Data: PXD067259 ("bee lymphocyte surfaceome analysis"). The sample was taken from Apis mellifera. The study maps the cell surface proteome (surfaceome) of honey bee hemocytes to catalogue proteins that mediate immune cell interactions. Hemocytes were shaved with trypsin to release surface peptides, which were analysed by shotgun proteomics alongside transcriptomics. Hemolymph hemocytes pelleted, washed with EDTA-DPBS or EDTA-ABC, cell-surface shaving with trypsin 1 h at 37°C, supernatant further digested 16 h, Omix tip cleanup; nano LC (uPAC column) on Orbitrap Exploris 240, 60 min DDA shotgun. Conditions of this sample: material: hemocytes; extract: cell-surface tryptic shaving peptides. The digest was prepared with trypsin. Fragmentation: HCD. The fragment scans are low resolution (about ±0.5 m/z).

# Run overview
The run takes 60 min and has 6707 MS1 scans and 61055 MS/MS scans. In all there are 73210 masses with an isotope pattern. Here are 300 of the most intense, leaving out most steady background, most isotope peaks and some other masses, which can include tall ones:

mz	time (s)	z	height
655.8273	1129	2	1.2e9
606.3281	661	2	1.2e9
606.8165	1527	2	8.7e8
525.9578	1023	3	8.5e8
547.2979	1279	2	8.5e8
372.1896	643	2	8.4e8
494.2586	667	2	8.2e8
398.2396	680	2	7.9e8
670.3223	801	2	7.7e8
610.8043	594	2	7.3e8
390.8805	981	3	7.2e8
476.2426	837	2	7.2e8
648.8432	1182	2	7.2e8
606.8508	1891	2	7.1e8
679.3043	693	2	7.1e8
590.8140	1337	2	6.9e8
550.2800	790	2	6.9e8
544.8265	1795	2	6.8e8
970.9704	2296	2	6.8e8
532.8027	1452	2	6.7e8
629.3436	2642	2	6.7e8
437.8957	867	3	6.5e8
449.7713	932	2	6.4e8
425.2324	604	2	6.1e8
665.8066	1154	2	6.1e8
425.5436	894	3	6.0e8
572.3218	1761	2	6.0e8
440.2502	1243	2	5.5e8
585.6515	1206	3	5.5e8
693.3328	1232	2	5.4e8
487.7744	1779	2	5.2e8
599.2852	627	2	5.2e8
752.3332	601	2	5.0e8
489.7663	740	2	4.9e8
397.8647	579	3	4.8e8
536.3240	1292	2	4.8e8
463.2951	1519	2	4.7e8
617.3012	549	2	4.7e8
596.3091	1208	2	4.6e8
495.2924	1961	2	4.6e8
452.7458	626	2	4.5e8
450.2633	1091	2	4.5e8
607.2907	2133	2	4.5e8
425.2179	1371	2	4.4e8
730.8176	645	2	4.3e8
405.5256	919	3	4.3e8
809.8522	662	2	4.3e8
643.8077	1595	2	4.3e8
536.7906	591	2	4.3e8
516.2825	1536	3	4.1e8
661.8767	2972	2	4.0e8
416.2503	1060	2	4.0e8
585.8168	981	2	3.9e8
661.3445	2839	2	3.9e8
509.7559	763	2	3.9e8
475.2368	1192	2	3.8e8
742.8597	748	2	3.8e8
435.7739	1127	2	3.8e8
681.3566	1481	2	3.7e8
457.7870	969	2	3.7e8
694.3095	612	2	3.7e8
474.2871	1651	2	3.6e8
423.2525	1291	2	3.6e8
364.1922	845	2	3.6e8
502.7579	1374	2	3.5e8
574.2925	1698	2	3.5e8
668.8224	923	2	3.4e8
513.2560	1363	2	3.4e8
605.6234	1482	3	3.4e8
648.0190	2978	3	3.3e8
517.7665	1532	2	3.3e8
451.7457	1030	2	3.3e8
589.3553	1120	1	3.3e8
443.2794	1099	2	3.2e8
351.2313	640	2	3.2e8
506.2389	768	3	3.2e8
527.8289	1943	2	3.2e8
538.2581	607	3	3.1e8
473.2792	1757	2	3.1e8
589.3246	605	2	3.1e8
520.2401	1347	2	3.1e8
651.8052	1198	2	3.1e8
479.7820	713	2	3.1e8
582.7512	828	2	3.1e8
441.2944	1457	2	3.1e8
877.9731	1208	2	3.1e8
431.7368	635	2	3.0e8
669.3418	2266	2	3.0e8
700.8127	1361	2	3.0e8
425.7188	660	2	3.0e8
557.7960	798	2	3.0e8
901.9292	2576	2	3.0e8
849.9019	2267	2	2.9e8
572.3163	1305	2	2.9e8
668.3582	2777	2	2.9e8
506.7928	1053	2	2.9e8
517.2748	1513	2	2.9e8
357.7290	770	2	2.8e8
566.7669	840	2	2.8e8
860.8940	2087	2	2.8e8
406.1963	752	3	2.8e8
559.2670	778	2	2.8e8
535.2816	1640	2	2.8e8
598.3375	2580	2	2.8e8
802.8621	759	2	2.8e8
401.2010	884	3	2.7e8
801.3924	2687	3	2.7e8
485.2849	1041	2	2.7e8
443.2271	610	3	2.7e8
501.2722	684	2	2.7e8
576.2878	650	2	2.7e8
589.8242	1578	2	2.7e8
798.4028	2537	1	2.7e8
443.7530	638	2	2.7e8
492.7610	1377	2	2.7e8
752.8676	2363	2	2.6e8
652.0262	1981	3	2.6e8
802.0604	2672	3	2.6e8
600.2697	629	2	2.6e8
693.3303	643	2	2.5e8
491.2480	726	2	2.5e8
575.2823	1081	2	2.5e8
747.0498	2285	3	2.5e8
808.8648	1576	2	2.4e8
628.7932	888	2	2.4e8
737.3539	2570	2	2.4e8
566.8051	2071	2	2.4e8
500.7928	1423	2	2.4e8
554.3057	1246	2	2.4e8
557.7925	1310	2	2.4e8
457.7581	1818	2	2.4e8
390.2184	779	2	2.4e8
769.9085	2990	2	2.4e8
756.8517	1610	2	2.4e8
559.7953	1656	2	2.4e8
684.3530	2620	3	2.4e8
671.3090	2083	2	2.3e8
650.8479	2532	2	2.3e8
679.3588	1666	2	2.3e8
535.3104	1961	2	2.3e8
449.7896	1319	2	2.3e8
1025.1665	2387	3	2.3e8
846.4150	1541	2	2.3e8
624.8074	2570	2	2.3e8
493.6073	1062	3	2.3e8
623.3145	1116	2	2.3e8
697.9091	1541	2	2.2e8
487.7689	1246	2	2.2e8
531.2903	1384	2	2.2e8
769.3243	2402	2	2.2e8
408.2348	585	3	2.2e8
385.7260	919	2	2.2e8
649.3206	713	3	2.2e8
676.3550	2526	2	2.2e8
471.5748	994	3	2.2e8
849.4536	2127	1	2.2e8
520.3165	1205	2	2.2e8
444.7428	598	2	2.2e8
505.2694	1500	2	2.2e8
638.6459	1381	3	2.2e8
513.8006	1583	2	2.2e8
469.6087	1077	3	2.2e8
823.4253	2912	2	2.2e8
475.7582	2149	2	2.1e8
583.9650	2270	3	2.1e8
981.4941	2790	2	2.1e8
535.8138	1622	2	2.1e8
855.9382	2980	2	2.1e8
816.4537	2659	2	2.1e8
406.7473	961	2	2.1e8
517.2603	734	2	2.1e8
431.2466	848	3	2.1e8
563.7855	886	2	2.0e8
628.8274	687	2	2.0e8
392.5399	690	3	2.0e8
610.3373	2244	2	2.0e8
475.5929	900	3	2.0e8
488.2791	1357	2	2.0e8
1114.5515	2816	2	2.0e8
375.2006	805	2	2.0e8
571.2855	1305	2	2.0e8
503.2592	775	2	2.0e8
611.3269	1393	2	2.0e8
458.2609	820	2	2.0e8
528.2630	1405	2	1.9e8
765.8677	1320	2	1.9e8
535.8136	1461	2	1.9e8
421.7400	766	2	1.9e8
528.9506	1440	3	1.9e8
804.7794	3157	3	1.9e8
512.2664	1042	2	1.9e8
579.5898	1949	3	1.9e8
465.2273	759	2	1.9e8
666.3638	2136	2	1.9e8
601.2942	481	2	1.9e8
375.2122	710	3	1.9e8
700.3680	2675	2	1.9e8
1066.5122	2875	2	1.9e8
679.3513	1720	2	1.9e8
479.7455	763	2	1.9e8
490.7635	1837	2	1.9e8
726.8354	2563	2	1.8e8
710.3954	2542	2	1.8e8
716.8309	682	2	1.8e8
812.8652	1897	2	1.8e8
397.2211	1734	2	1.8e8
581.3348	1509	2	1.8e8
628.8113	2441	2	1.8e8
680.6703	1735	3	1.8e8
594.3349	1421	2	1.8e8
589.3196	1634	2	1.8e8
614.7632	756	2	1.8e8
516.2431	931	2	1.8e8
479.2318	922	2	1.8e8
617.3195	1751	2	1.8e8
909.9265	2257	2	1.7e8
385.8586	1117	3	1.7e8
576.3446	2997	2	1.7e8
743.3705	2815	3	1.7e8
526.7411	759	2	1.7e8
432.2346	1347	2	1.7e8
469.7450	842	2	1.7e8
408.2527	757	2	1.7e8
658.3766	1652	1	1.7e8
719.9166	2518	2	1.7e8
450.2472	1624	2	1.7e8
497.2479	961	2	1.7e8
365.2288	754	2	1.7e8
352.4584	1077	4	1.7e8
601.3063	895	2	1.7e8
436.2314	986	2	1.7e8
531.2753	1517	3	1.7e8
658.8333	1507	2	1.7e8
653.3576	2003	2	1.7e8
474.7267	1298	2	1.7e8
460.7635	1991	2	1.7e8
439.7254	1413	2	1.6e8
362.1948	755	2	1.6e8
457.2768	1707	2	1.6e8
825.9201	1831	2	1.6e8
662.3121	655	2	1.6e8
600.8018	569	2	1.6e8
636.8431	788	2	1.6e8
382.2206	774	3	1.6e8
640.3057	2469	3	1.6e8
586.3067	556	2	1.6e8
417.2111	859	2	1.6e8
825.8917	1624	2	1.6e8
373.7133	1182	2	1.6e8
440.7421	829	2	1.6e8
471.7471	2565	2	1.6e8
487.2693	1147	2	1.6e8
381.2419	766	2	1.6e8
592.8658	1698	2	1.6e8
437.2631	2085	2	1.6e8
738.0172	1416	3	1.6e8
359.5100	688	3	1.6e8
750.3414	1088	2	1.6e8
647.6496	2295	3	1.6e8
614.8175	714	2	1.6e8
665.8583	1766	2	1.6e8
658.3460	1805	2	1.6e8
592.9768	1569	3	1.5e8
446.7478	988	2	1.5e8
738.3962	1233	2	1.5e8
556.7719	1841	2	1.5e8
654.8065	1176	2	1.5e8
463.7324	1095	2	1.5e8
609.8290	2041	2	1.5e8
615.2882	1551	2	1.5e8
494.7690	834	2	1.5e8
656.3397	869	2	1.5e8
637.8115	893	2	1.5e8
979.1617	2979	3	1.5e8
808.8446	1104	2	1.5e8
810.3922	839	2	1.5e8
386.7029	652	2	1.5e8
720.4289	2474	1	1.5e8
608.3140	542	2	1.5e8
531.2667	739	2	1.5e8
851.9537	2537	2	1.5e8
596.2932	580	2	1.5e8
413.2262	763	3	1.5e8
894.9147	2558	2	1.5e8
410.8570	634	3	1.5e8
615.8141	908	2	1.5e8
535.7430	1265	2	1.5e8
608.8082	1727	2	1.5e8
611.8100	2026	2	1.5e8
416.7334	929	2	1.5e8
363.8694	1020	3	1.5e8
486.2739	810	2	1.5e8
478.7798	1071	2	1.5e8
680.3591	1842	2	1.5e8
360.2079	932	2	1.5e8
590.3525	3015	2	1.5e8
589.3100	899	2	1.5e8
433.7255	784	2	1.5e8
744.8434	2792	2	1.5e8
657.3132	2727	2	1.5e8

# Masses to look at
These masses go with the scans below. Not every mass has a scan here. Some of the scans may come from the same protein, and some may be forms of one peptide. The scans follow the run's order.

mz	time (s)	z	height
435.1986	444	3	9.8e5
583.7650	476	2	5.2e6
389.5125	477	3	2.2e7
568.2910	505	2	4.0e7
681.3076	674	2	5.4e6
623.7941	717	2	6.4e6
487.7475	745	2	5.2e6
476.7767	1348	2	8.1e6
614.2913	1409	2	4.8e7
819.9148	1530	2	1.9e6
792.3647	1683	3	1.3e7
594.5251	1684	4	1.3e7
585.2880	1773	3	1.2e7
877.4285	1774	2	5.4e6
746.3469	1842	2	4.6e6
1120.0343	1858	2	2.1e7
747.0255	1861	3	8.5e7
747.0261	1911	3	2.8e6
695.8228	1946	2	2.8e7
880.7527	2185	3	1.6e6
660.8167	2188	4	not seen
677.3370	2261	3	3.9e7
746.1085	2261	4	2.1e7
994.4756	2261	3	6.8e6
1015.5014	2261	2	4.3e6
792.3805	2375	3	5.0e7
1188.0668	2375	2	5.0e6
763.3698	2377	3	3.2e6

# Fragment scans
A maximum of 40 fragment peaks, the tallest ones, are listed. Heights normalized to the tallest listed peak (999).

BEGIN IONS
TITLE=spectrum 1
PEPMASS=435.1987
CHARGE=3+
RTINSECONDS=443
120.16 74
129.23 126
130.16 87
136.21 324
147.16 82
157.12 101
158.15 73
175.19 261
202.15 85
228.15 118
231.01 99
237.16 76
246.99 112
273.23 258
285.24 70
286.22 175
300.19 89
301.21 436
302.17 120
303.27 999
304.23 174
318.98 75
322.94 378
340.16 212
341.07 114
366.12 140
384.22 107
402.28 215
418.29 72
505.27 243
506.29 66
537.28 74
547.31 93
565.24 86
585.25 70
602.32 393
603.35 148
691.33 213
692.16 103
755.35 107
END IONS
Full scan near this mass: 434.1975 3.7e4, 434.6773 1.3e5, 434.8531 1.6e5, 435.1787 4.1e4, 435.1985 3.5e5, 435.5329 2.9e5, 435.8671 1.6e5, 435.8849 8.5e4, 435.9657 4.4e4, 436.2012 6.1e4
Identified fragments:
136.21 → imm Y
157.12 → y1-H2O
175.19 → y1
273.23 → a2
285.24 → y2-H2O
286.22 → y2-NH3
301.21 → b2
303.27 → y2
384.22 → b3-H2O
402.28 → b3
418.29 → y3
505.27 → y4
506.29 → y4+i
537.28 → a4
547.31 → b4-H2O
565.24 → b4 or b9²⁺
585.25 → y5-NH3
602.32 → y5
603.35 → y5+i
Suggested sequence: HYTYHPSDQR - very strong

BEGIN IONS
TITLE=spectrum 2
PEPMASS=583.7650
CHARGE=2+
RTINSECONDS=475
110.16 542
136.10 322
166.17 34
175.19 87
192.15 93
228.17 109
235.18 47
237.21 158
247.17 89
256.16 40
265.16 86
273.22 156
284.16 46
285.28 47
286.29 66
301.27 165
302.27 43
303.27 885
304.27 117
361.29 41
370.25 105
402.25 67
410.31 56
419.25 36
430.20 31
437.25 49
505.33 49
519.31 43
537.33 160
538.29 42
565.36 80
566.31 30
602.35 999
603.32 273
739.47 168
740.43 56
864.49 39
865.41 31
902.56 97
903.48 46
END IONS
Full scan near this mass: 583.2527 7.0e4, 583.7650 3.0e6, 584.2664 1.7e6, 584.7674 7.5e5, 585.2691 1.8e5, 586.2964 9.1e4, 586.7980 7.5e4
Compared with scan 1, this peptide measures about 137.06 Da lighter. Recurring here: scan 1's y1, y2, y4 and y5. Moved by the same mass: scan 1's b3 to 265.16 (b2 here).
Identified fragments:
110.16 → imm H
175.19 → y1
237.21 → a2
247.17 → b2-H2O
265.16 → b2
285.28 → y2-H2O
286.29 → y2-NH3
303.27 → y2
361.29 → y6-H2O²⁺
370.25 → y6²⁺
410.31 → b3-H2O
505.33 → y4
537.33 → a4
565.36 → b4
566.31 → b4+i
602.35 → y5
603.32 → y5+i
739.47 → y6
740.43 → y6+i
864.49 → b7
902.56 → y7
903.48 → y7+i
Suggested sequence: YTYHPSDQR - very strong

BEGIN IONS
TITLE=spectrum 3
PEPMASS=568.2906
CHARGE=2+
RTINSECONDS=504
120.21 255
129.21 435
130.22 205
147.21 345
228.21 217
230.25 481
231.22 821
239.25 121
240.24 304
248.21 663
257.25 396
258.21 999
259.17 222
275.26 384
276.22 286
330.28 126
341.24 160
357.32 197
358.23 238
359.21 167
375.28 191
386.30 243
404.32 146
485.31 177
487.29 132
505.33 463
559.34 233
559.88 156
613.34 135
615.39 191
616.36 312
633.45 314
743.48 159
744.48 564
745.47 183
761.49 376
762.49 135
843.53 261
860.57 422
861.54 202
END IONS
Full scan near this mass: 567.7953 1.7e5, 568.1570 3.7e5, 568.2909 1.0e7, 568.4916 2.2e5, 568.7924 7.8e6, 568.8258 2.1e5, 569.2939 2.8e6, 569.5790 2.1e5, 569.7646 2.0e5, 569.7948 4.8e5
Identified fragments:
120.21 → imm F
129.21 → y1-H2O
147.21 → y1
248.21 → a2
257.25 → y2-H2O
258.21 → b2-H2O
275.26 → y2
276.22 → b2
357.32 → b3-H2O
358.23 → b3-NH3
375.28 → b3
386.30 → y3-H2O
404.32 → y3
485.31 → b4-H2O
487.29 → y4-H2O
505.33 → y4
559.34 → prec-H2O²⁺
613.34 → b5-H2O
615.39 → y5-H2O
633.45 → y5
743.48 → y6-H2O
761.49 → y6
762.49 → y6+i
843.53 → b7-H2O or y7-NH3
860.57 → y7
861.54 → b7
Suggested sequence: QFVQQTEQK - very strong

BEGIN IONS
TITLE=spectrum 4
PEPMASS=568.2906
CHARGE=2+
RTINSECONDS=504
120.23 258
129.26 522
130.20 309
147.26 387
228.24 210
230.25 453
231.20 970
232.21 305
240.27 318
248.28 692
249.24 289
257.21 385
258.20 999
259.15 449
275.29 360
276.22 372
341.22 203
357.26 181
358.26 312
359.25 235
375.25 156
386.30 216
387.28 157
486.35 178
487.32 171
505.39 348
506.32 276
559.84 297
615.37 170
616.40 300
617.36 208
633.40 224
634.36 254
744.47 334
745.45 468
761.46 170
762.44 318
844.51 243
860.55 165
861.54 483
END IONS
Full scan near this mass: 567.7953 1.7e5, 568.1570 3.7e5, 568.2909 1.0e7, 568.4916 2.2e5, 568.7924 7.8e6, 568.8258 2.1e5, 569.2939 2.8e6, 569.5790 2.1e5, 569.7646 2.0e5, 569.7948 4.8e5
Same precursor as scan 3 and at about the same time. Recurring here: scan 3's b3, b7, y1, y2, y4, y5, y6 and y7.
Identified fragments:
120.23 → imm F
129.26 → y1-H2O
147.26 → y1
248.28 → a2
257.21 → y2-H2O
258.20 → b2-H2O
275.29 → y2
276.22 → b2
357.26 → b3-H2O
358.26 → b3-NH3
375.25 → b3
386.30 → y3-H2O
486.35 → b4-NH3
505.39 → y4
615.37 → y5-H2O
633.40 → y5
761.46 → y6
844.51 → b7-NH3
860.55 → y7
861.54 → b7
Suggested sequence: QFVQQTEQK - very strong

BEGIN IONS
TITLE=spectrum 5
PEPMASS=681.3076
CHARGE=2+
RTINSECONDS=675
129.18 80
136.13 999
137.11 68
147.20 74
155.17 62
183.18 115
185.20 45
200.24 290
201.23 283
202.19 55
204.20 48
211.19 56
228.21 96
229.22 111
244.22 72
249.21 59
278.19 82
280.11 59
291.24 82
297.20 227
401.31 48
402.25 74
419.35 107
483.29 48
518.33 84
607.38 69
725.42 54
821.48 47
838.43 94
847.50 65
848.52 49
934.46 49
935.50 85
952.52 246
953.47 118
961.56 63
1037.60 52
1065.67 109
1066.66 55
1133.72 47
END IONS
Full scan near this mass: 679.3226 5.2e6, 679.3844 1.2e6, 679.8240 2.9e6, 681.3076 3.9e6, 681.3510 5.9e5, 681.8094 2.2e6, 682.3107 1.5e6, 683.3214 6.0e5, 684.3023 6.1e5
Identified fragments:
136.13 → imm Y
200.24 → a2
211.19 → b2-NH3
228.21 → b2
280.11 → y2-NH3
297.20 → y2
607.38 → b5
821.48 → b8-NH3
838.43 → b8
934.46 → b9-H2O
935.50 → b9-NH3
952.52 → b9
953.47 → b9+i
1037.60 → a10
1065.67 → b10
1066.66 → b10+i
Suggested sequence: NLNQHSGSNLYD - moderate

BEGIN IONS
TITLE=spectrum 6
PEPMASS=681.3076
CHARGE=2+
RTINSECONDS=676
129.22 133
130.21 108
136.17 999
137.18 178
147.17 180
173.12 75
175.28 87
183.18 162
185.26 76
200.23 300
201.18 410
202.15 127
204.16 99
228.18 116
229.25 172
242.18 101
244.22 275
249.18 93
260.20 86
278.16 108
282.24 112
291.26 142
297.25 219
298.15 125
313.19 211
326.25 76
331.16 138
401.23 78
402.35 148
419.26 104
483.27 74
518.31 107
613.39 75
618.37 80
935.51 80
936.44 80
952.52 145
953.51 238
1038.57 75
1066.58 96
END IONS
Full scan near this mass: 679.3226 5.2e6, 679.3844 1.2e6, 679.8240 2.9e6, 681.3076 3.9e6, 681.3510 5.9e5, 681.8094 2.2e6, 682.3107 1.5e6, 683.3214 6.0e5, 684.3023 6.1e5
Identified fragments:
136.17 → imm Y
200.23 → a2
228.18 → b2
297.25 → y2
935.51 → b9-NH3
952.52 → b9
Suggested sequence: NLNQHSGSNLYD - weak

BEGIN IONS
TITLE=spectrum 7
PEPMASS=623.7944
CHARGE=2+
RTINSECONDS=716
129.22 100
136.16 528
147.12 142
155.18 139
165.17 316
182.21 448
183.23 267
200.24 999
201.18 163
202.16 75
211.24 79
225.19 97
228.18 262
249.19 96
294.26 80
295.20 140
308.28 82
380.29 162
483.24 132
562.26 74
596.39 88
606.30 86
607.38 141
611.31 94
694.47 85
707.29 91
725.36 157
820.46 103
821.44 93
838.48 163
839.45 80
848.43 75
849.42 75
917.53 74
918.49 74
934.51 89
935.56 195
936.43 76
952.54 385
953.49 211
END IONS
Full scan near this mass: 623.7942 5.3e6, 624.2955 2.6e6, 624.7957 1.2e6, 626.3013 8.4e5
Identified fragments:
136.16 → imm Y
165.17 → y1-NH3
182.21 → y1
200.24 → a2
211.24 → b2-NH3
228.18 → b2
295.20 → y2
380.29 → y7-H2O²⁺
607.38 → b5
694.47 → b6
820.46 → b8-H2O
838.48 → b8
839.45 → b8+i
934.51 → b9-H2O
935.56 → b9-NH3
936.43 → b9-NH3+i
952.54 → b9
953.49 → b9+i
Suggested sequence: NLNQHSGSNLY - very strong

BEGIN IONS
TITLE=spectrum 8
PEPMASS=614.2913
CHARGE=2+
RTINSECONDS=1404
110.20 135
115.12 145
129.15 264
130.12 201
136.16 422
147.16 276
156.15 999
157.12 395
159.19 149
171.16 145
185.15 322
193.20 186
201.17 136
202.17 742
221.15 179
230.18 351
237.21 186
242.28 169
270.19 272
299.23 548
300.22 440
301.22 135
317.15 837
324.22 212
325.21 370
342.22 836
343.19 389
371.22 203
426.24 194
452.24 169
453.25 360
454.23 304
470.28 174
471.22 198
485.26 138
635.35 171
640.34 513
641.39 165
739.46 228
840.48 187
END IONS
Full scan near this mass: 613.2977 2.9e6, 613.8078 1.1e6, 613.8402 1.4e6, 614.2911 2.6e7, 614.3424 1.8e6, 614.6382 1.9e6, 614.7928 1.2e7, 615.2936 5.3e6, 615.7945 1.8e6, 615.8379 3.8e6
Identified fragments:
110.20 → imm H
156.15 → y1
159.19 → imm W
185.15 → b2-NH3
202.17 → b2
299.23 → b3-H2O
317.15 → b3
324.22 → y2-H2O
342.22 → y2
371.22 → b4-NH3
452.24 → y3-H2O
453.25 → y3-NH3
470.28 → y3
471.22 → b5-H2O
640.34 → y5
641.39 → y5+i
739.46 → y6
840.48 → y7
Suggested sequence: SNDATVGLQWH - very strong

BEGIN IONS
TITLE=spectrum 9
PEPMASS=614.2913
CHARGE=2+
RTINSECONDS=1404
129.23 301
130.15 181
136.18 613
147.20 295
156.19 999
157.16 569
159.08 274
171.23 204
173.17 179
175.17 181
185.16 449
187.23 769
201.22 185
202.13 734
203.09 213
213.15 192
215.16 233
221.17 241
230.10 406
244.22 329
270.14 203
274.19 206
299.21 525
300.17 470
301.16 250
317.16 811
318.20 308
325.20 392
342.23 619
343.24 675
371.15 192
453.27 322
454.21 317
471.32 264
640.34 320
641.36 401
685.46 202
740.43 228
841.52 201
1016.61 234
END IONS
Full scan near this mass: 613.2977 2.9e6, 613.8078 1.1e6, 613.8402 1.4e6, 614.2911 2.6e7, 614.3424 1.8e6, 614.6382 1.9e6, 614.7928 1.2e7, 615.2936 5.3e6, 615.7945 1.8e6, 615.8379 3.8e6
The same precursor as scan 8 and at about the same time. The peaks in common include that scan's b2, b3, y1, y2 and y5.
Identified fragments:
156.19 → y1
159.08 → imm W
185.16 → b2-NH3
202.13 → b2
299.21 → b3-H2O
317.16 → b3
342.23 → y2
371.15 → b4-NH3
453.27 → y3-NH3
471.32 → b5-H2O
640.34 → y5
740.43 → b8-H2O
Suggested sequence: SNDATVGLQWH - very strong

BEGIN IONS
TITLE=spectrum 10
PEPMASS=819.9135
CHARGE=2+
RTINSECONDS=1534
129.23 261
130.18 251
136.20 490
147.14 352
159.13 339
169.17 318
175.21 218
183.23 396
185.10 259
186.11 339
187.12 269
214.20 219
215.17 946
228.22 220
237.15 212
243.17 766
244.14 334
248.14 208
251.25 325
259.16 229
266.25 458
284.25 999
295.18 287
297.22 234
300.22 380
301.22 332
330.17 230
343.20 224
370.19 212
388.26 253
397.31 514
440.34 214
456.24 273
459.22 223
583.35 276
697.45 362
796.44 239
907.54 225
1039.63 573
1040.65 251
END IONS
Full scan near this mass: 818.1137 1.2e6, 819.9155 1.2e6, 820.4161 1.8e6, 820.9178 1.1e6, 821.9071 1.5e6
Identified fragments:
129.23 → y1-H2O
147.14 → y1
159.13 → imm W
215.17 → a2
243.17 → b2
266.25 → y2-H2O
284.25 → y2
300.22 → b3
370.19 → b4-NH3
397.31 → y3
583.35 → y4 or b6-NH3
697.45 → y5
796.44 → y6
907.54 → y7-NH3
1039.63 → y8
1040.65 → y8+i
Suggested sequence: IEGSNVDQVNWLHK - very strong

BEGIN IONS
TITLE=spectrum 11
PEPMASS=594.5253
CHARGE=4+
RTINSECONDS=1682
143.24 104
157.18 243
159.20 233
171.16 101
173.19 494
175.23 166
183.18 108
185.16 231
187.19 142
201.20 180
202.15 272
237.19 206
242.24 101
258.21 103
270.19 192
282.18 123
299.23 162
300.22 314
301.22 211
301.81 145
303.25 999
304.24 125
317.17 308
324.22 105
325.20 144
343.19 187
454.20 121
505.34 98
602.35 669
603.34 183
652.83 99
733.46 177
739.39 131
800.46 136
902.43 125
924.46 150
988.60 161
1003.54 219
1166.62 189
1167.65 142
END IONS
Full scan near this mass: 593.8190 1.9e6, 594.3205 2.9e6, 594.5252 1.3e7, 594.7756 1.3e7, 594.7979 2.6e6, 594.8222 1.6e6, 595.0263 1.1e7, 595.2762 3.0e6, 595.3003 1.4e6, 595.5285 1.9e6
Compared with scan 1, the neutral mass is about 1071.50 Da heavier. Recurring here: that scan's y1, y2, y4 and y5.
Identified fragments:
157.18 → y1-H2O
159.20 → imm W
175.23 → y1
185.16 → b2-NH3
202.15 → b2
299.23 → b3-H2O
300.22 → b3-NH3
301.81 → y5²⁺
303.25 → y2
317.17 → b3
505.34 → y4
602.35 → y5
603.34 → y5+i
739.39 → y6
800.46 → y12-H2O²⁺
902.43 → y7
1003.54 → y8
1166.62 → y9
1167.65 → y9+i
Suggested sequence: SNDATVGLQWHYTYHPSDQR - very strong

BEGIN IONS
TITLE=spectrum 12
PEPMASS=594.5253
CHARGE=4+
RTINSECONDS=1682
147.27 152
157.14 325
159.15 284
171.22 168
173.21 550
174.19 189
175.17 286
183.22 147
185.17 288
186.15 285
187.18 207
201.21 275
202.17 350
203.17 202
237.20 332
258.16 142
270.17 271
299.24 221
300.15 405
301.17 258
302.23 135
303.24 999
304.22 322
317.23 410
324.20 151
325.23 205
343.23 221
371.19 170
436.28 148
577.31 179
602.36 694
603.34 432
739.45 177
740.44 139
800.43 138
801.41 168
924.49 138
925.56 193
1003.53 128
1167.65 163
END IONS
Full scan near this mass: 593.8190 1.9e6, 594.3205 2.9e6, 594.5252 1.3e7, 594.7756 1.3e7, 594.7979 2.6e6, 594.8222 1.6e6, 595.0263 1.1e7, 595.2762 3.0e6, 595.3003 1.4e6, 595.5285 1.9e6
The same precursor as scan 11 and at about the same time. The peaks in common include that scan's b2, b3, y1, y2, y5, y6 and y8.
Identified fragments:
157.14 → y1-H2O
159.15 → imm W
175.17 → y1
185.17 → b2-NH3
202.17 → b2
299.24 → b3-H2O
300.15 → b3-NH3
303.24 → y2
317.23 → b3
371.19 → b4-NH3
602.36 → y5
739.45 → y6
800.43 → y12-H2O²⁺
1003.53 → y8
Suggested sequence: SNDATVGLQWHYTYHPSDQR - strong

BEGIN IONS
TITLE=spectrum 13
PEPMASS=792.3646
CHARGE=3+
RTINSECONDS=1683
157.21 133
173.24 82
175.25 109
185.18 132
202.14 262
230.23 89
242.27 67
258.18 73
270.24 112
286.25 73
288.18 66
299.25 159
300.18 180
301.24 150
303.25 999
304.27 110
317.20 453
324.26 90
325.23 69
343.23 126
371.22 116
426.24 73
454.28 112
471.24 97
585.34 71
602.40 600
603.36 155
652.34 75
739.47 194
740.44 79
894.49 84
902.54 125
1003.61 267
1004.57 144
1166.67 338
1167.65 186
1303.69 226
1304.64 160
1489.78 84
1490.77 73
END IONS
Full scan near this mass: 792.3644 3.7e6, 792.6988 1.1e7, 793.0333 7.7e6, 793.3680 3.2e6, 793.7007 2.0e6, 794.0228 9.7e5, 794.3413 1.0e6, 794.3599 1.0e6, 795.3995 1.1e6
The same neutral mass as scan 11, at another charge and at about the same time. Shared peaks include scan 11's b3, y1, y2, y5, y6, y7, y8 and y9.
Identified fragments:
157.21 → y1-H2O
175.25 → y1
185.18 → b2-NH3
202.14 → b2
286.25 → y2-NH3
299.25 → b3-H2O
300.18 → b3-NH3
303.25 → y2
317.20 → b3
371.22 → b4-NH3
471.24 → b5-H2O
585.34 → y5-NH3
602.40 → y5
603.36 → y5+i
652.34 → y10²⁺
739.47 → y6
894.49 → y14²⁺
902.54 → y7
1003.61 → y8
1004.57 → y8+i
1166.67 → y9
1167.65 → y9+i
1303.69 → y10
1304.64 → y10+i
1489.78 → y11
1490.77 → y11+i
Suggested sequence: SNDATVGLQWHYTYHPSDQR - very strong

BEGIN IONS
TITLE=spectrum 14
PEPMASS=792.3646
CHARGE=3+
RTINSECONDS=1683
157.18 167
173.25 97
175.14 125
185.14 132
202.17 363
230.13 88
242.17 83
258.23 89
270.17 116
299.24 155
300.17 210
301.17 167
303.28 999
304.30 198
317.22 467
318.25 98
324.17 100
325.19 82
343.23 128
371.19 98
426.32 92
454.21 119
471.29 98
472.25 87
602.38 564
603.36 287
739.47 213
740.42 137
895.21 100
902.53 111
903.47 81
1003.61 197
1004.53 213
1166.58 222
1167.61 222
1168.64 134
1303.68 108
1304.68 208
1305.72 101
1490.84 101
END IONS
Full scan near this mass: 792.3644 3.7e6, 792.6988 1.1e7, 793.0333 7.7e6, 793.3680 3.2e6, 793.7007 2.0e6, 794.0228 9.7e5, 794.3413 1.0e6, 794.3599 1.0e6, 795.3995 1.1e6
The same precursor as scan 13 and at about the same time. Shared peaks include that scan's y1, y2, y5, y6, y7, y8, y9 and y10.
Identified fragments:
157.18 → y1-H2O
175.14 → y1
185.14 → b2-NH3
202.17 → b2
299.24 → b3-H2O
300.17 → b3-NH3
303.28 → y2
317.22 → b3
371.19 → b4-NH3
471.29 → b5-H2O
602.38 → y5
603.36 → y5+i
739.47 → y6
902.53 → y7
903.47 → y7+i
1003.61 → y8
1166.58 → y9
1303.68 → y10
Suggested sequence: SNDATVGLQWHYTYHPSDQR - very strong

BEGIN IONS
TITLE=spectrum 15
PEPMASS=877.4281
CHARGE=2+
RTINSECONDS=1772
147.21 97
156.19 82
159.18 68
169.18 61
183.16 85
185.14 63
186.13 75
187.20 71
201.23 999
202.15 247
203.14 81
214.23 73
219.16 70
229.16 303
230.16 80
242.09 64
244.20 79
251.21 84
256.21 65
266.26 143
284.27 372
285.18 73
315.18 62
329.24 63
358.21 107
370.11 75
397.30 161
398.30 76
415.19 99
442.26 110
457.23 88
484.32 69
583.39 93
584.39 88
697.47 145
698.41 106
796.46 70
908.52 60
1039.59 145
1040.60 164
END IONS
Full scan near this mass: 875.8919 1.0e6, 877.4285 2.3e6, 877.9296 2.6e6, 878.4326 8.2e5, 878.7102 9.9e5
Relative to scan 10, the neutral mass is about 115.03 Da heavier. The peaks in common include scan 10's y1, y2, y3, y5, y6 and y8. Moved by the same mass: that scan's b2 to 358.21 (b3 here), b3 to 415.19 (b4 here).
Identified fragments:
147.21 → y1
159.18 → imm W
201.23 → a2
229.16 → b2
266.26 → y2-H2O
284.27 → y2
358.21 → b3
397.30 → y3
415.19 → b4
484.32 → b5-H2O
583.39 → y4
697.47 → y5
796.46 → y6
1039.59 → y8
1040.60 → b10-NH3
Suggested sequence: DIEGSNVDQVNWLHK - very strong

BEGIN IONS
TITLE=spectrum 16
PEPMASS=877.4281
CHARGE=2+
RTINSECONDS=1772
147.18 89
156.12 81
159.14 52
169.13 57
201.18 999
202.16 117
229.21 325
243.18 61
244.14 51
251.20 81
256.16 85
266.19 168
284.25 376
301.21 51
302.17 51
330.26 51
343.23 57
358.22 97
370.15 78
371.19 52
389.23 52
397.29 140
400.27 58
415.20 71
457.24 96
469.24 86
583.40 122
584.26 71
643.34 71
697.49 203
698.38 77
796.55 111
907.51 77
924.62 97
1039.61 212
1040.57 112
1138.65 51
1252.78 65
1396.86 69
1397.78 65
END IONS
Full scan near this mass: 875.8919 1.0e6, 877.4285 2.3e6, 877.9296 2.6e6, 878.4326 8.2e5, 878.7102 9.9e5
The same precursor as scan 15 and at about the same time. Shared peaks include that scan's b3, b4, y1, y2, y4, y5, y6 and y8.
Identified fragments:
147.18 → y1
159.14 → imm W
201.18 → a2
229.21 → b2
266.19 → y2-H2O
284.25 → y2
330.26 → a3
358.22 → b3
397.29 → y3 or b4-H2O
415.20 → b4
583.40 → y4
697.49 → y5
796.55 → y6
907.51 → y7-NH3
924.62 → y7
1039.61 → y8
1138.65 → y9
1252.78 → y10
1396.86 → y12
1397.78 → y12+i
Suggested sequence: DIEGSNVDQVNWLHK - very strong

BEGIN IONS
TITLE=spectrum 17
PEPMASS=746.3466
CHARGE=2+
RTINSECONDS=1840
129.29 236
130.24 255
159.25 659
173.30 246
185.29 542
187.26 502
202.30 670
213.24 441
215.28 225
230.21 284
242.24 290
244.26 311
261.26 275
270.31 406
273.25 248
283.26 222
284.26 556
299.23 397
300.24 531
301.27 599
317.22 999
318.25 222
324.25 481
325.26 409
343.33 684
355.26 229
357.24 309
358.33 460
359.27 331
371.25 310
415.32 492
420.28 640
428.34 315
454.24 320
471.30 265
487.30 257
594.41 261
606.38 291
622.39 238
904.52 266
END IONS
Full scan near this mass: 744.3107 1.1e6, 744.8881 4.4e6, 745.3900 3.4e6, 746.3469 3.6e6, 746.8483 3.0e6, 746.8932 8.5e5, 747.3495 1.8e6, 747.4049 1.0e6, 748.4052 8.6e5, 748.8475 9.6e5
Relative to scan 8, the neutral mass is about 264.11 Da heavier. Shared peaks include scan 8's b2 and b3. Shifted by that mass: scan 8's y1 to 420.28 (y3 here), y2 to 606.38 (y4 here), y5 to 904.52 (y7 here).
Identified fragments:
159.25 → imm W
202.30 → b2
283.26 → y2
299.23 → b3-H2O
300.24 → b3-NH3
317.22 → b3
371.25 → b4-NH3
420.28 → y3
471.30 → b5-H2O
606.38 → y4
904.52 → y7
Suggested sequence: SNDATVGLQWHYT - very strong

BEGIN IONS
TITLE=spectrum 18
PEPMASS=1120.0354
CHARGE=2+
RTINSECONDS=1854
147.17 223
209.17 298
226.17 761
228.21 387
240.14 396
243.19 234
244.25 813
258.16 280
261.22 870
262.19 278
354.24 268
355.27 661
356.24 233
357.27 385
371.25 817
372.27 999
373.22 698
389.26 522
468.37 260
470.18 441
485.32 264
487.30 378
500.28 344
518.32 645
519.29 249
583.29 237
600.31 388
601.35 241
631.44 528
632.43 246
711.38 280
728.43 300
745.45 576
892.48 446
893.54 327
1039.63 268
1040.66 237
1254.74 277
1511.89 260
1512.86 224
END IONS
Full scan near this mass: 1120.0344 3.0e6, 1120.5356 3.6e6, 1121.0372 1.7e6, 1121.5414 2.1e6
Identified fragments:
147.17 → y1
226.17 → b2-H2O
243.19 → y2-H2O
244.25 → b2
261.22 → y2
355.27 → b3-H2O
371.25 → y3-H2O
372.27 → y3-NH3
389.26 → y3
470.18 → b4-NH3
487.30 → b4
500.28 → y4-H2O
518.32 → y4
519.29 → y4+i
583.29 → b5-NH3
600.31 → b5
631.44 → y5
632.43 → y5+i
711.38 → b6-NH3
728.43 → b6
745.45 → y6
892.48 → y7
893.54 → y7+i
1039.63 → y8
1254.74 → y10
1511.89 → y12
1512.86 → y12+i
Suggested sequence: DKENLQEQSQFFNLEQNK - very strong

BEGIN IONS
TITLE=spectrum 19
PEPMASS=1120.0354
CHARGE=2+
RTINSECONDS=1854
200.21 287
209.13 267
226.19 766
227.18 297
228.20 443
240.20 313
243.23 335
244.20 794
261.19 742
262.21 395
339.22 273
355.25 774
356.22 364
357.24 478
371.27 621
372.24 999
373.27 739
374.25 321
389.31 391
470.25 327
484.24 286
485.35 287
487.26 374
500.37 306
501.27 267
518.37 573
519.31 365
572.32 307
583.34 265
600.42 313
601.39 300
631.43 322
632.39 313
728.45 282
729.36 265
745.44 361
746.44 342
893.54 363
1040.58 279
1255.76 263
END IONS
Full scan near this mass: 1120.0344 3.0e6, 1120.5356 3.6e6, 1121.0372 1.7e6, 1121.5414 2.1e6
Same precursor as scan 18 and at about the same time. Shared peaks include that scan's b4, b5, b6, y2, y3, y4, y5 and y6.
Identified fragments:
226.19 → b2-H2O
243.23 → y2-H2O
244.20 → b2
261.19 → y2
355.25 → b3-H2O
371.27 → y3-H2O
389.31 → y3
470.25 → b4-NH3
487.26 → b4
518.37 → y4
583.34 → b5-NH3
600.42 → b5
631.43 → y5
728.45 → b6
745.44 → y6
Suggested sequence: DKENLQEQSQFFNLEQNK - very strong

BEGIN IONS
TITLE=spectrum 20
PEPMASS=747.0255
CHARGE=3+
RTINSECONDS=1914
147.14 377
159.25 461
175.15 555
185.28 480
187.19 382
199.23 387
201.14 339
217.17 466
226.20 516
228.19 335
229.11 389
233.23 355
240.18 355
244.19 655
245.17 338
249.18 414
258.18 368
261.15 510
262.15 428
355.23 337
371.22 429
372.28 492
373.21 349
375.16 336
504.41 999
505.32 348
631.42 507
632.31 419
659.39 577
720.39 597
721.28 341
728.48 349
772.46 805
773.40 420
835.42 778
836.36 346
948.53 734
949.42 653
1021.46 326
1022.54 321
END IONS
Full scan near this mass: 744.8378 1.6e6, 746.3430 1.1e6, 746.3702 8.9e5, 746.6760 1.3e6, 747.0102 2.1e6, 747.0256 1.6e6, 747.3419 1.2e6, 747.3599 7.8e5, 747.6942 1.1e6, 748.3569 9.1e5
Same neutral mass as scan 18, in a different charge state. Recurring here: that scan's b6, y1, y2 and y5.
Identified fragments:
147.14 → y1
187.19 → b3²⁺
244.19 → b2 or b4²⁺
261.15 → y2
371.22 → y3-H2O
631.42 → y5
728.48 → b6
Suggested sequence: DKENLQEQSQFFNLEQNK - strong

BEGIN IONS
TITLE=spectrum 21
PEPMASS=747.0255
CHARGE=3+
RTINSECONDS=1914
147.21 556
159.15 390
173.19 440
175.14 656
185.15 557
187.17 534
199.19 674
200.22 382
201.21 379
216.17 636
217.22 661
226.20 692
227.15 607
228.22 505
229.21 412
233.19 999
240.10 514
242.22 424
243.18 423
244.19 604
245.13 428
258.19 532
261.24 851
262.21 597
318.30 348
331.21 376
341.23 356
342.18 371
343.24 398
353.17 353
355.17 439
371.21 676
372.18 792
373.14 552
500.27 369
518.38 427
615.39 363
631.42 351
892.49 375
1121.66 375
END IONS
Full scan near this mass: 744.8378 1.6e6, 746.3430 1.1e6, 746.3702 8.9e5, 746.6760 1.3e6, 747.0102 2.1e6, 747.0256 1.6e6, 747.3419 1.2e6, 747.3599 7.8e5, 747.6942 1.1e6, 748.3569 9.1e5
Same precursor as scan 20 and at about the same time. Recurring here: that scan's b3²⁺, y1, y2 and y5.
Identified fragments:
147.21 → y1
187.17 → b3²⁺
216.17 → a2
226.20 → b2-H2O
244.19 → b2
261.24 → y2
518.38 → y4
631.42 → y5
892.49 → y7
Suggested sequence: DKENLQEQSQFFNLEQNK - strong

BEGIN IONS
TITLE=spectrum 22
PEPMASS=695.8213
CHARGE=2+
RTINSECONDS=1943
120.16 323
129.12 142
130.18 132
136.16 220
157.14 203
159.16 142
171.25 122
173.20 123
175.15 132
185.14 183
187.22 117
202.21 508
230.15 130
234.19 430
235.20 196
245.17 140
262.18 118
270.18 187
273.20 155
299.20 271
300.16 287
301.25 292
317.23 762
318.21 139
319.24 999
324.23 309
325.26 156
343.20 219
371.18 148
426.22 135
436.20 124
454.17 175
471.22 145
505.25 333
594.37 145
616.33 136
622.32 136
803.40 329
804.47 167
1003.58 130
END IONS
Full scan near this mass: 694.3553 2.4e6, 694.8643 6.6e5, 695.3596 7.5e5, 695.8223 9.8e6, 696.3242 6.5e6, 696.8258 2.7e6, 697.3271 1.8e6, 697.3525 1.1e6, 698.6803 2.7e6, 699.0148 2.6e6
Compared with scan 17, the neutral mass is about 101.05 Da lighter. The peaks in common include that scan's b2 and b3. Moved by the same mass: scan 17's y3 to 319.24 (y2 here), y4 to 505.25 (y3 here), y7 to 803.40 (y6 here).
Identified fragments:
136.16 → imm Y
159.16 → imm W
185.14 → b2-NH3
202.21 → b2
299.20 → b3-H2O
300.16 → b3-NH3
301.25 → y2-H2O
317.23 → b3
319.24 → y2
371.18 → b4-NH3
471.22 → b5-H2O
505.25 → y3
616.33 → y4-NH3
803.40 → y6
804.47 → y6+i
1003.58 → y8
Suggested sequence: SNDATVGLQWHY - very strong

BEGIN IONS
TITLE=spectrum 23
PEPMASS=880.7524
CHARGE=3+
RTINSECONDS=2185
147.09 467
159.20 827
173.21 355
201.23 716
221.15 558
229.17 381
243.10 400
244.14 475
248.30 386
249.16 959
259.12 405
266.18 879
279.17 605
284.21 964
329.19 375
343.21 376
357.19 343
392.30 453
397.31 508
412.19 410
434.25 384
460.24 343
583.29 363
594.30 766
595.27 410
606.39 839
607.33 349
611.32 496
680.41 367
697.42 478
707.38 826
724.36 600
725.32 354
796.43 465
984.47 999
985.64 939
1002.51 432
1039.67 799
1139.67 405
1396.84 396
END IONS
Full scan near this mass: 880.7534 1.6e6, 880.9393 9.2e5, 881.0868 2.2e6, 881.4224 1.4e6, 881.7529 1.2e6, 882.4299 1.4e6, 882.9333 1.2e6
Relative to scan 15, the neutral mass is about 886.39 Da heavier. Shared peaks include that scan's y1, y2, y3, y4, y5, y6 and y8.
Identified fragments:
147.09 → y1
159.20 → imm W
249.16 → b5²⁺ or b2-NH3
266.18 → b2
284.21 → y2
397.31 → y3
583.29 → y4
594.30 → b6-NH3
611.32 → b6
697.42 → y5
707.38 → b7-NH3
724.36 → b7
725.32 → b7+i
796.43 → y6
984.47 → b9-H2O
1002.51 → b9
1039.67 → y8
1396.84 → y12
Suggested sequence: QHSGSNLYDIEGSNVDQVNWLHK - very strong

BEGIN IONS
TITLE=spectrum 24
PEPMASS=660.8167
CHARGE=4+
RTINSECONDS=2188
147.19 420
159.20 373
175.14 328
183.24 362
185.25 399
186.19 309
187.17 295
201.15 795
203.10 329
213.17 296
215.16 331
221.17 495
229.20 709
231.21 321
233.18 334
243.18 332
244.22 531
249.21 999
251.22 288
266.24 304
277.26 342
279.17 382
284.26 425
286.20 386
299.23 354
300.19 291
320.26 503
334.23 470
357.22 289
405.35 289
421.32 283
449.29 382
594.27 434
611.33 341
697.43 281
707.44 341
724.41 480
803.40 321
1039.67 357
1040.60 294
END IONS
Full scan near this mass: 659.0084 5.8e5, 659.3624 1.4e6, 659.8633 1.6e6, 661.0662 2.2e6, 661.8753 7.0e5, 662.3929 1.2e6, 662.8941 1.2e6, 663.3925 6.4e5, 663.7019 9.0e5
The same neutral mass as scan 23, at another charge and at about the same time. The peaks in common include that scan's b2, b6, b7, y1, y2, y5 and y8.
Identified fragments:
147.19 → y1
159.20 → imm W
249.21 → b5²⁺ or b2-NH3
266.24 → b2
284.26 → y2
594.27 → b6-NH3
611.33 → b6
697.43 → y5
724.41 → b7
1039.67 → y8
1040.60 → y8+i
Suggested sequence: QHSGSNLYDIEGSNVDQVNWLHK - strong

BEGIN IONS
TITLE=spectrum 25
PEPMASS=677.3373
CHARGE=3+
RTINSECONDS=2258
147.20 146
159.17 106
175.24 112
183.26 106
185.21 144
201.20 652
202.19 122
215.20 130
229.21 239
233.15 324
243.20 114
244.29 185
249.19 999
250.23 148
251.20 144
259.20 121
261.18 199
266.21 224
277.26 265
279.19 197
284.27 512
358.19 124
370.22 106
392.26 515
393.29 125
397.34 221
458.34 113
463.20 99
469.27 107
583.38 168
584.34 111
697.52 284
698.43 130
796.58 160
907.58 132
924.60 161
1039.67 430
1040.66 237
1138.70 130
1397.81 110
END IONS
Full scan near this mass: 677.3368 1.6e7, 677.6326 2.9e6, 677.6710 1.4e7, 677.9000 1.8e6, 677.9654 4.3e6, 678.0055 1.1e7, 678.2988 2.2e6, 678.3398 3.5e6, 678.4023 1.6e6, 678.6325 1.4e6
Compared with scan 15, this peptide measures about 276.15 Da heavier. Shared peaks include scan 15's y1, y2, y3, y4, y5, y6 and y8.
Identified fragments:
147.20 → y1
159.17 → imm W
249.19 → a2
259.20 → b2-H2O
266.21 → y2-H2O
277.26 → b2
284.27 → y2
392.26 → b3
393.29 → b3+i
397.34 → y3
583.38 → y4
697.52 → y5
698.43 → y5+i
796.58 → y6
907.58 → y7-NH3
924.60 → y7
1039.67 → y8
1040.66 → y8+i
1138.70 → y9
Suggested sequence: LYDIEGSNVDQVNWLHK - very strong

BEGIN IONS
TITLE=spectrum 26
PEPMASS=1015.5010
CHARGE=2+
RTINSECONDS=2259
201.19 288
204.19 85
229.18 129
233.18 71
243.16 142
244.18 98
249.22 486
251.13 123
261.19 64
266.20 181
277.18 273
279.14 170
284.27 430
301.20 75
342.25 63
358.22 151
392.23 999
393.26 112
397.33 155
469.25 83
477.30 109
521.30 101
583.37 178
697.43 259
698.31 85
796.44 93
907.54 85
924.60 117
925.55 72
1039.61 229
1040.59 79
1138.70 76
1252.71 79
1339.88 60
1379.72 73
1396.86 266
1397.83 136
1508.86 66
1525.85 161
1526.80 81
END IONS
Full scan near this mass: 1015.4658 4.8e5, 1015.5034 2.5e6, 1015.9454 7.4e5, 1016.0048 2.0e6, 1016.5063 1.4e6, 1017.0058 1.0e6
Same neutral mass as scan 25, at another charge and at about the same time. Recurring here: that scan's y2, y3, y4, y5, y6, y7, y8 and y9.
Identified fragments:
249.22 → a2
266.20 → y2-H2O
277.18 → b2
284.27 → y2
392.23 → b3
393.26 → b3+i
397.33 → y3
477.30 → a4
583.37 → y4
697.43 → y5
698.31 → y5+i
796.44 → y6
907.54 → y7-NH3
924.60 → y7
925.55 → y7+i
1039.61 → y8
1040.59 → y8+i
1138.70 → y9
1252.71 → y10
1339.88 → y11
1379.72 → y12-NH3
1396.86 → y12
1397.83 → y12+i
1508.86 → y13-NH3
1525.85 → y13
1526.80 → y13+i
Suggested sequence: LYDIEGSNVDQVNWLHK - very strong

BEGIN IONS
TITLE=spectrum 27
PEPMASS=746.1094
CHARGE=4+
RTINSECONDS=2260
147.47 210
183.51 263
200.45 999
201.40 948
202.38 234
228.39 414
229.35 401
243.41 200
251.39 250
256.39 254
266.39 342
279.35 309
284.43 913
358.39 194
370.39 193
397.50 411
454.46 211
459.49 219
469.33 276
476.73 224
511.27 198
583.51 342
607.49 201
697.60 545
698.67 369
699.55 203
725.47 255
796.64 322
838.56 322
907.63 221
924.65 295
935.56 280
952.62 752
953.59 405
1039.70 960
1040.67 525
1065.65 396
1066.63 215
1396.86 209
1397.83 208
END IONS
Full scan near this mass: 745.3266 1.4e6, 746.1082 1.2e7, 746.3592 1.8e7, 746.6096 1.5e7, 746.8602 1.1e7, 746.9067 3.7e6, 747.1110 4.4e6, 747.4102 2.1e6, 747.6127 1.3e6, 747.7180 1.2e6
Relative to scan 24, this peptide measures about 341.17 Da heavier. Shared peaks include scan 24's y1, y2, y5 and y8. Moved by the same mass: scan 24's b2 to 607.49 (b5 here), b6 to 952.62 (b9 here), b7 to 1065.65 (b10 here).
Identified fragments:
147.47 → y1
200.45 → a2
228.39 → b2
266.39 → y2-H2O
284.43 → y2
397.50 → y3
476.73 → b9²⁺
583.51 → y4
607.49 → b5
697.60 → y5
796.64 → y6
838.56 → b8
907.63 → y7-NH3
924.65 → y7
935.56 → b9-NH3
952.62 → b9
953.59 → b9+i
1039.70 → y8
1040.67 → y8+i
1065.65 → b10
1066.63 → b10+i
1396.86 → y12
1397.83 → y12+i
Suggested sequence: NLNQHSGSNLYDIEGSNVDQVNWLHK - very strong

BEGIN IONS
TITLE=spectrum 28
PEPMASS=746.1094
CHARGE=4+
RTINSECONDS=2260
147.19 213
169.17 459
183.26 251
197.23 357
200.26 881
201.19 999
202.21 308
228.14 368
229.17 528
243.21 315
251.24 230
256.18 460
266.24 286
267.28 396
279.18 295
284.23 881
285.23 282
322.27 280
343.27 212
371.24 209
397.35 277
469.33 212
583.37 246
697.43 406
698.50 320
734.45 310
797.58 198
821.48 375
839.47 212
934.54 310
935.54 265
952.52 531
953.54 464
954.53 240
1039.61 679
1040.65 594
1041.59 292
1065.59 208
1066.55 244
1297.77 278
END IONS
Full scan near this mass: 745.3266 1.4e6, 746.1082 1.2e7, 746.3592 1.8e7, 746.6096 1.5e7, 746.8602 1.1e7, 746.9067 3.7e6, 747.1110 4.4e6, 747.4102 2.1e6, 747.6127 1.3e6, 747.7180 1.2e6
The same precursor as scan 27 and at about the same time. Shared peaks include scan 27's b9, b10, y1, y2, y3, y4, y5 and y8.
Identified fragments:
147.19 → y1
200.26 → a2
228.14 → b2
266.24 → y2-H2O
284.23 → y2
397.35 → y3
583.37 → y4
697.43 → y5
952.52 → b9
1039.61 → y8
1065.59 → b10
Suggested sequence: NLNQHSGSNLYDIEGSNVDQVNWLHK - strong

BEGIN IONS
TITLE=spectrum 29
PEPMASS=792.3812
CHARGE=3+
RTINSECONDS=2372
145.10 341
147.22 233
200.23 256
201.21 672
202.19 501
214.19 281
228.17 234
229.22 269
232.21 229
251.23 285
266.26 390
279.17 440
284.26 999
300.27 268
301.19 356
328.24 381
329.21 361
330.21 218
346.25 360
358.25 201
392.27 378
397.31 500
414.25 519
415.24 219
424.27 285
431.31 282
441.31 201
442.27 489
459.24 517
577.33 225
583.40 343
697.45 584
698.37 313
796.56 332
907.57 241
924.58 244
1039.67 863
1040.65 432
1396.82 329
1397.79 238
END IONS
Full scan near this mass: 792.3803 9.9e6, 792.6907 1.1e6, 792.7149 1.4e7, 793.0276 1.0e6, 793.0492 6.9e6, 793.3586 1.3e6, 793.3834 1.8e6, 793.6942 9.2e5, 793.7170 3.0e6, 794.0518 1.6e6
Compared with scan 23, this peptide measures about 265.11 Da lighter. The peaks in common include that scan's y1, y2, y3, y4, y5, y6, y8 and y12. Moved by the same mass: that scan's b6 to 346.25 (b4 here), b7 to 459.24 (b5 here).
Identified fragments:
145.10 → b2
147.22 → y1
214.19 → b3-H2O
232.21 → b3
266.26 → y2-H2O
284.26 → y2
328.24 → b4-H2O
346.25 → b4
397.31 → y3
431.31 → a5
441.31 → b5-H2O
442.27 → b5-NH3
459.24 → b5
583.40 → y4
697.45 → y5
698.37 → y5+i
796.56 → y6
907.57 → y7-NH3
924.58 → y7
1039.67 → y8
1040.65 → y8+i
1396.82 → y12
1397.79 → y12+i
Suggested sequence: SGSNLYDIEGSNVDQVNWLHK - very strong

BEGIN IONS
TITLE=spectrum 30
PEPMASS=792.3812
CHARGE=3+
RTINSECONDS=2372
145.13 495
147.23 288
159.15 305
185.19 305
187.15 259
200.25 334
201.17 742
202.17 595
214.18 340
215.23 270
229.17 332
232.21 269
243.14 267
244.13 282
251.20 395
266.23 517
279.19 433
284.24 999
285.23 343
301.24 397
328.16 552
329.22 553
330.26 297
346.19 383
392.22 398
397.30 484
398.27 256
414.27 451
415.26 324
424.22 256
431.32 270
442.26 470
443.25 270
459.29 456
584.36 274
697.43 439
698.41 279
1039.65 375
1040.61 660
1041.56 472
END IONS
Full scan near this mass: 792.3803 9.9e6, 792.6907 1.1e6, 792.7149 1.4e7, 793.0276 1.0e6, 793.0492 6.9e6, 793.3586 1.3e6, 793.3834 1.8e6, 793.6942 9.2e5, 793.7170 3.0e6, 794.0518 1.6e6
Same precursor as scan 29 and at about the same time. Recurring here: scan 29's b3, b4, b5, y1, y2, y3, y5 and y8.
Identified fragments:
145.13 → b2
147.23 → y1
159.15 → imm W
214.18 → b3-H2O
232.21 → b3
266.23 → y2-H2O
284.24 → y2
328.16 → b4-H2O
346.19 → b4
397.30 → y3
431.32 → a5
442.26 → b5-NH3
459.29 → b5
697.43 → y5
1039.65 → y8
Suggested sequence: SGSNLYDIEGSNVDQVNWLHK - very strong

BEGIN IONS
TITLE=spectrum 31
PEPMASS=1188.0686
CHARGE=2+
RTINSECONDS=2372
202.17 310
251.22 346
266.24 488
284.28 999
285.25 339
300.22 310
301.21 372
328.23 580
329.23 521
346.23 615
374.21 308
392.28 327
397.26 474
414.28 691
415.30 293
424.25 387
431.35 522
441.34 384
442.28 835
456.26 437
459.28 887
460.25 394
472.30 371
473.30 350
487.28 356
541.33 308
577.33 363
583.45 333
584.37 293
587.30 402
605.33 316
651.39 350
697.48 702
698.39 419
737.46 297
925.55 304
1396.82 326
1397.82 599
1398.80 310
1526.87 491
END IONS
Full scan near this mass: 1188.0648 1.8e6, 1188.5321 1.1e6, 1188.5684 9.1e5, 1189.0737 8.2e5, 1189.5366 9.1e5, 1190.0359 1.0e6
The same neutral mass as scan 29, in a different charge state and at about the same time. The peaks in common include scan 29's b4, b5, y2, y3, y4, y5 and y12.
Identified fragments:
266.24 → y2-H2O
284.28 → y2
328.23 → b4-H2O
346.23 → b4
397.26 → y3
431.35 → a5
441.34 → b5-H2O
442.28 → b5-NH3
459.28 → b5
583.45 → y4
605.33 → b6-NH3
697.48 → y5
698.39 → y5+i
737.46 → b7
1396.82 → y12
Suggested sequence: SGSNLYDIEGSNVDQVNWLHK - strong

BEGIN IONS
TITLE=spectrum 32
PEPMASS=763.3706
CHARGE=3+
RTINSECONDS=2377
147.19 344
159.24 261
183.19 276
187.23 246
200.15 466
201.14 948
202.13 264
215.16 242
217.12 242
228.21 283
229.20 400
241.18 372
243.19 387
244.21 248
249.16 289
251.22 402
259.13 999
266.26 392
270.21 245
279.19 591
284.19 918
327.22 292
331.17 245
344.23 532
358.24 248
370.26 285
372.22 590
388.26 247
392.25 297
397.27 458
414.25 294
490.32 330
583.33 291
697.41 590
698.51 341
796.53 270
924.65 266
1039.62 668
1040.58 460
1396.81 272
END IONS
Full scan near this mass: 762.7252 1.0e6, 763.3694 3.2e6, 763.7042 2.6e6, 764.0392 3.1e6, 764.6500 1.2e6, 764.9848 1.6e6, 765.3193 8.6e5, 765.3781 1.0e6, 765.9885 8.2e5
Against scan 29, the neutral mass is about 87.03 Da lighter. Recurring here: scan 29's y1, y2, y3, y4, y5, y7, y8 and y12. Moved by the same mass: that scan's b4 to 259.13 (b3 here), b5 to 372.22 (b4 here).
Identified fragments:
147.19 → y1
159.24 → imm W
241.18 → b3-H2O
259.13 → b3
266.26 → y2-H2O
284.19 → y2
344.23 → a4
372.22 → b4
397.27 → y3
583.33 → y4
697.41 → y5
698.51 → y5+i
796.53 → y6 or b15²⁺
924.65 → y7
1039.62 → y8
1040.58 → y8+i
1396.81 → y12
Suggested sequence: GSNLYDIEGSNVDQVNWLHK - very strong

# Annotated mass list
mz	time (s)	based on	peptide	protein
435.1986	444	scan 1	HYTYHPSDQR	bap-1
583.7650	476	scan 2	YTYHPSDQR	bap-1
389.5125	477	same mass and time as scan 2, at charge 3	YTYHPSDQR	bap-1
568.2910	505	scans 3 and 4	QFVQQTEQK	bap-1
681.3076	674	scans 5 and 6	NLNQHSGSNLYD (uncertain)	bap-1, if the peptide is right
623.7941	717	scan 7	NLNQHSGSNLY	bap-1
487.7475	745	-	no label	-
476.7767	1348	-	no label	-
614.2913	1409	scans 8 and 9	SNDATVGLQWH	bap-1
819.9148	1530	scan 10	IEGSNVDQVNWLHK	bap-1
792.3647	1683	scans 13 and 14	SNDATVGLQWHYTYHPSDQR	bap-1
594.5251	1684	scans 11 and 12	SNDATVGLQWHYTYHPSDQR	bap-1
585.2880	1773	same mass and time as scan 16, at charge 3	DIEGSNVDQVNWLHK	bap-1
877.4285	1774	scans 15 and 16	DIEGSNVDQVNWLHK	bap-1
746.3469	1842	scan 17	SNDATVGLQWHYT	bap-1
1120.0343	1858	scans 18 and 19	DKENLQEQSQFFNLEQNK	bap-1
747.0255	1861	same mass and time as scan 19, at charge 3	DKENLQEQSQFFNLEQNK	bap-1
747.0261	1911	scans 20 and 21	DKENLQEQSQFFNLEQNK	bap-1
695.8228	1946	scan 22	SNDATVGLQWHY	bap-1
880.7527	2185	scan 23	QHSGSNLYDIEGSNVDQVNWLHK	bap-1
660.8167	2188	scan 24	QHSGSNLYDIEGSNVDQVNWLHK	bap-1
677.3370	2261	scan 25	LYDIEGSNVDQVNWLHK	bap-1
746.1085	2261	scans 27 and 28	NLNQHSGSNLYDIEGSNVDQVNWLHK	bap-1
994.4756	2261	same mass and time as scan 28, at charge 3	NLNQHSGSNLYDIEGSNVDQVNWLHK	bap-1
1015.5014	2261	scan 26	LYDIEGSNVDQVNWLHK	bap-1
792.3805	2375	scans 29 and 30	SGSNLYDIEGSNVDQVNWLHK	bap-1
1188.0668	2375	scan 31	SGSNLYDIEGSNVDQVNWLHK	bap-1
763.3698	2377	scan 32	GSNLYDIEGSNVDQVNWLHK	bap-1

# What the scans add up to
- Scans 1, 2, 3, 4, 7, 8, 9, 10, 11, 12, 13, 14, 15, 16, 17, 18, 19, 20, 21, 22, 23, 24, 25, 26, 27, 28, 29, 30, 31 and 32: 16 peptides of Bee antiviral protein-1 (bap-1, A0A222LPT2). These scans cover residues 1184-1256 of its 1511 residues. Scans 5 and 6 may belong here too.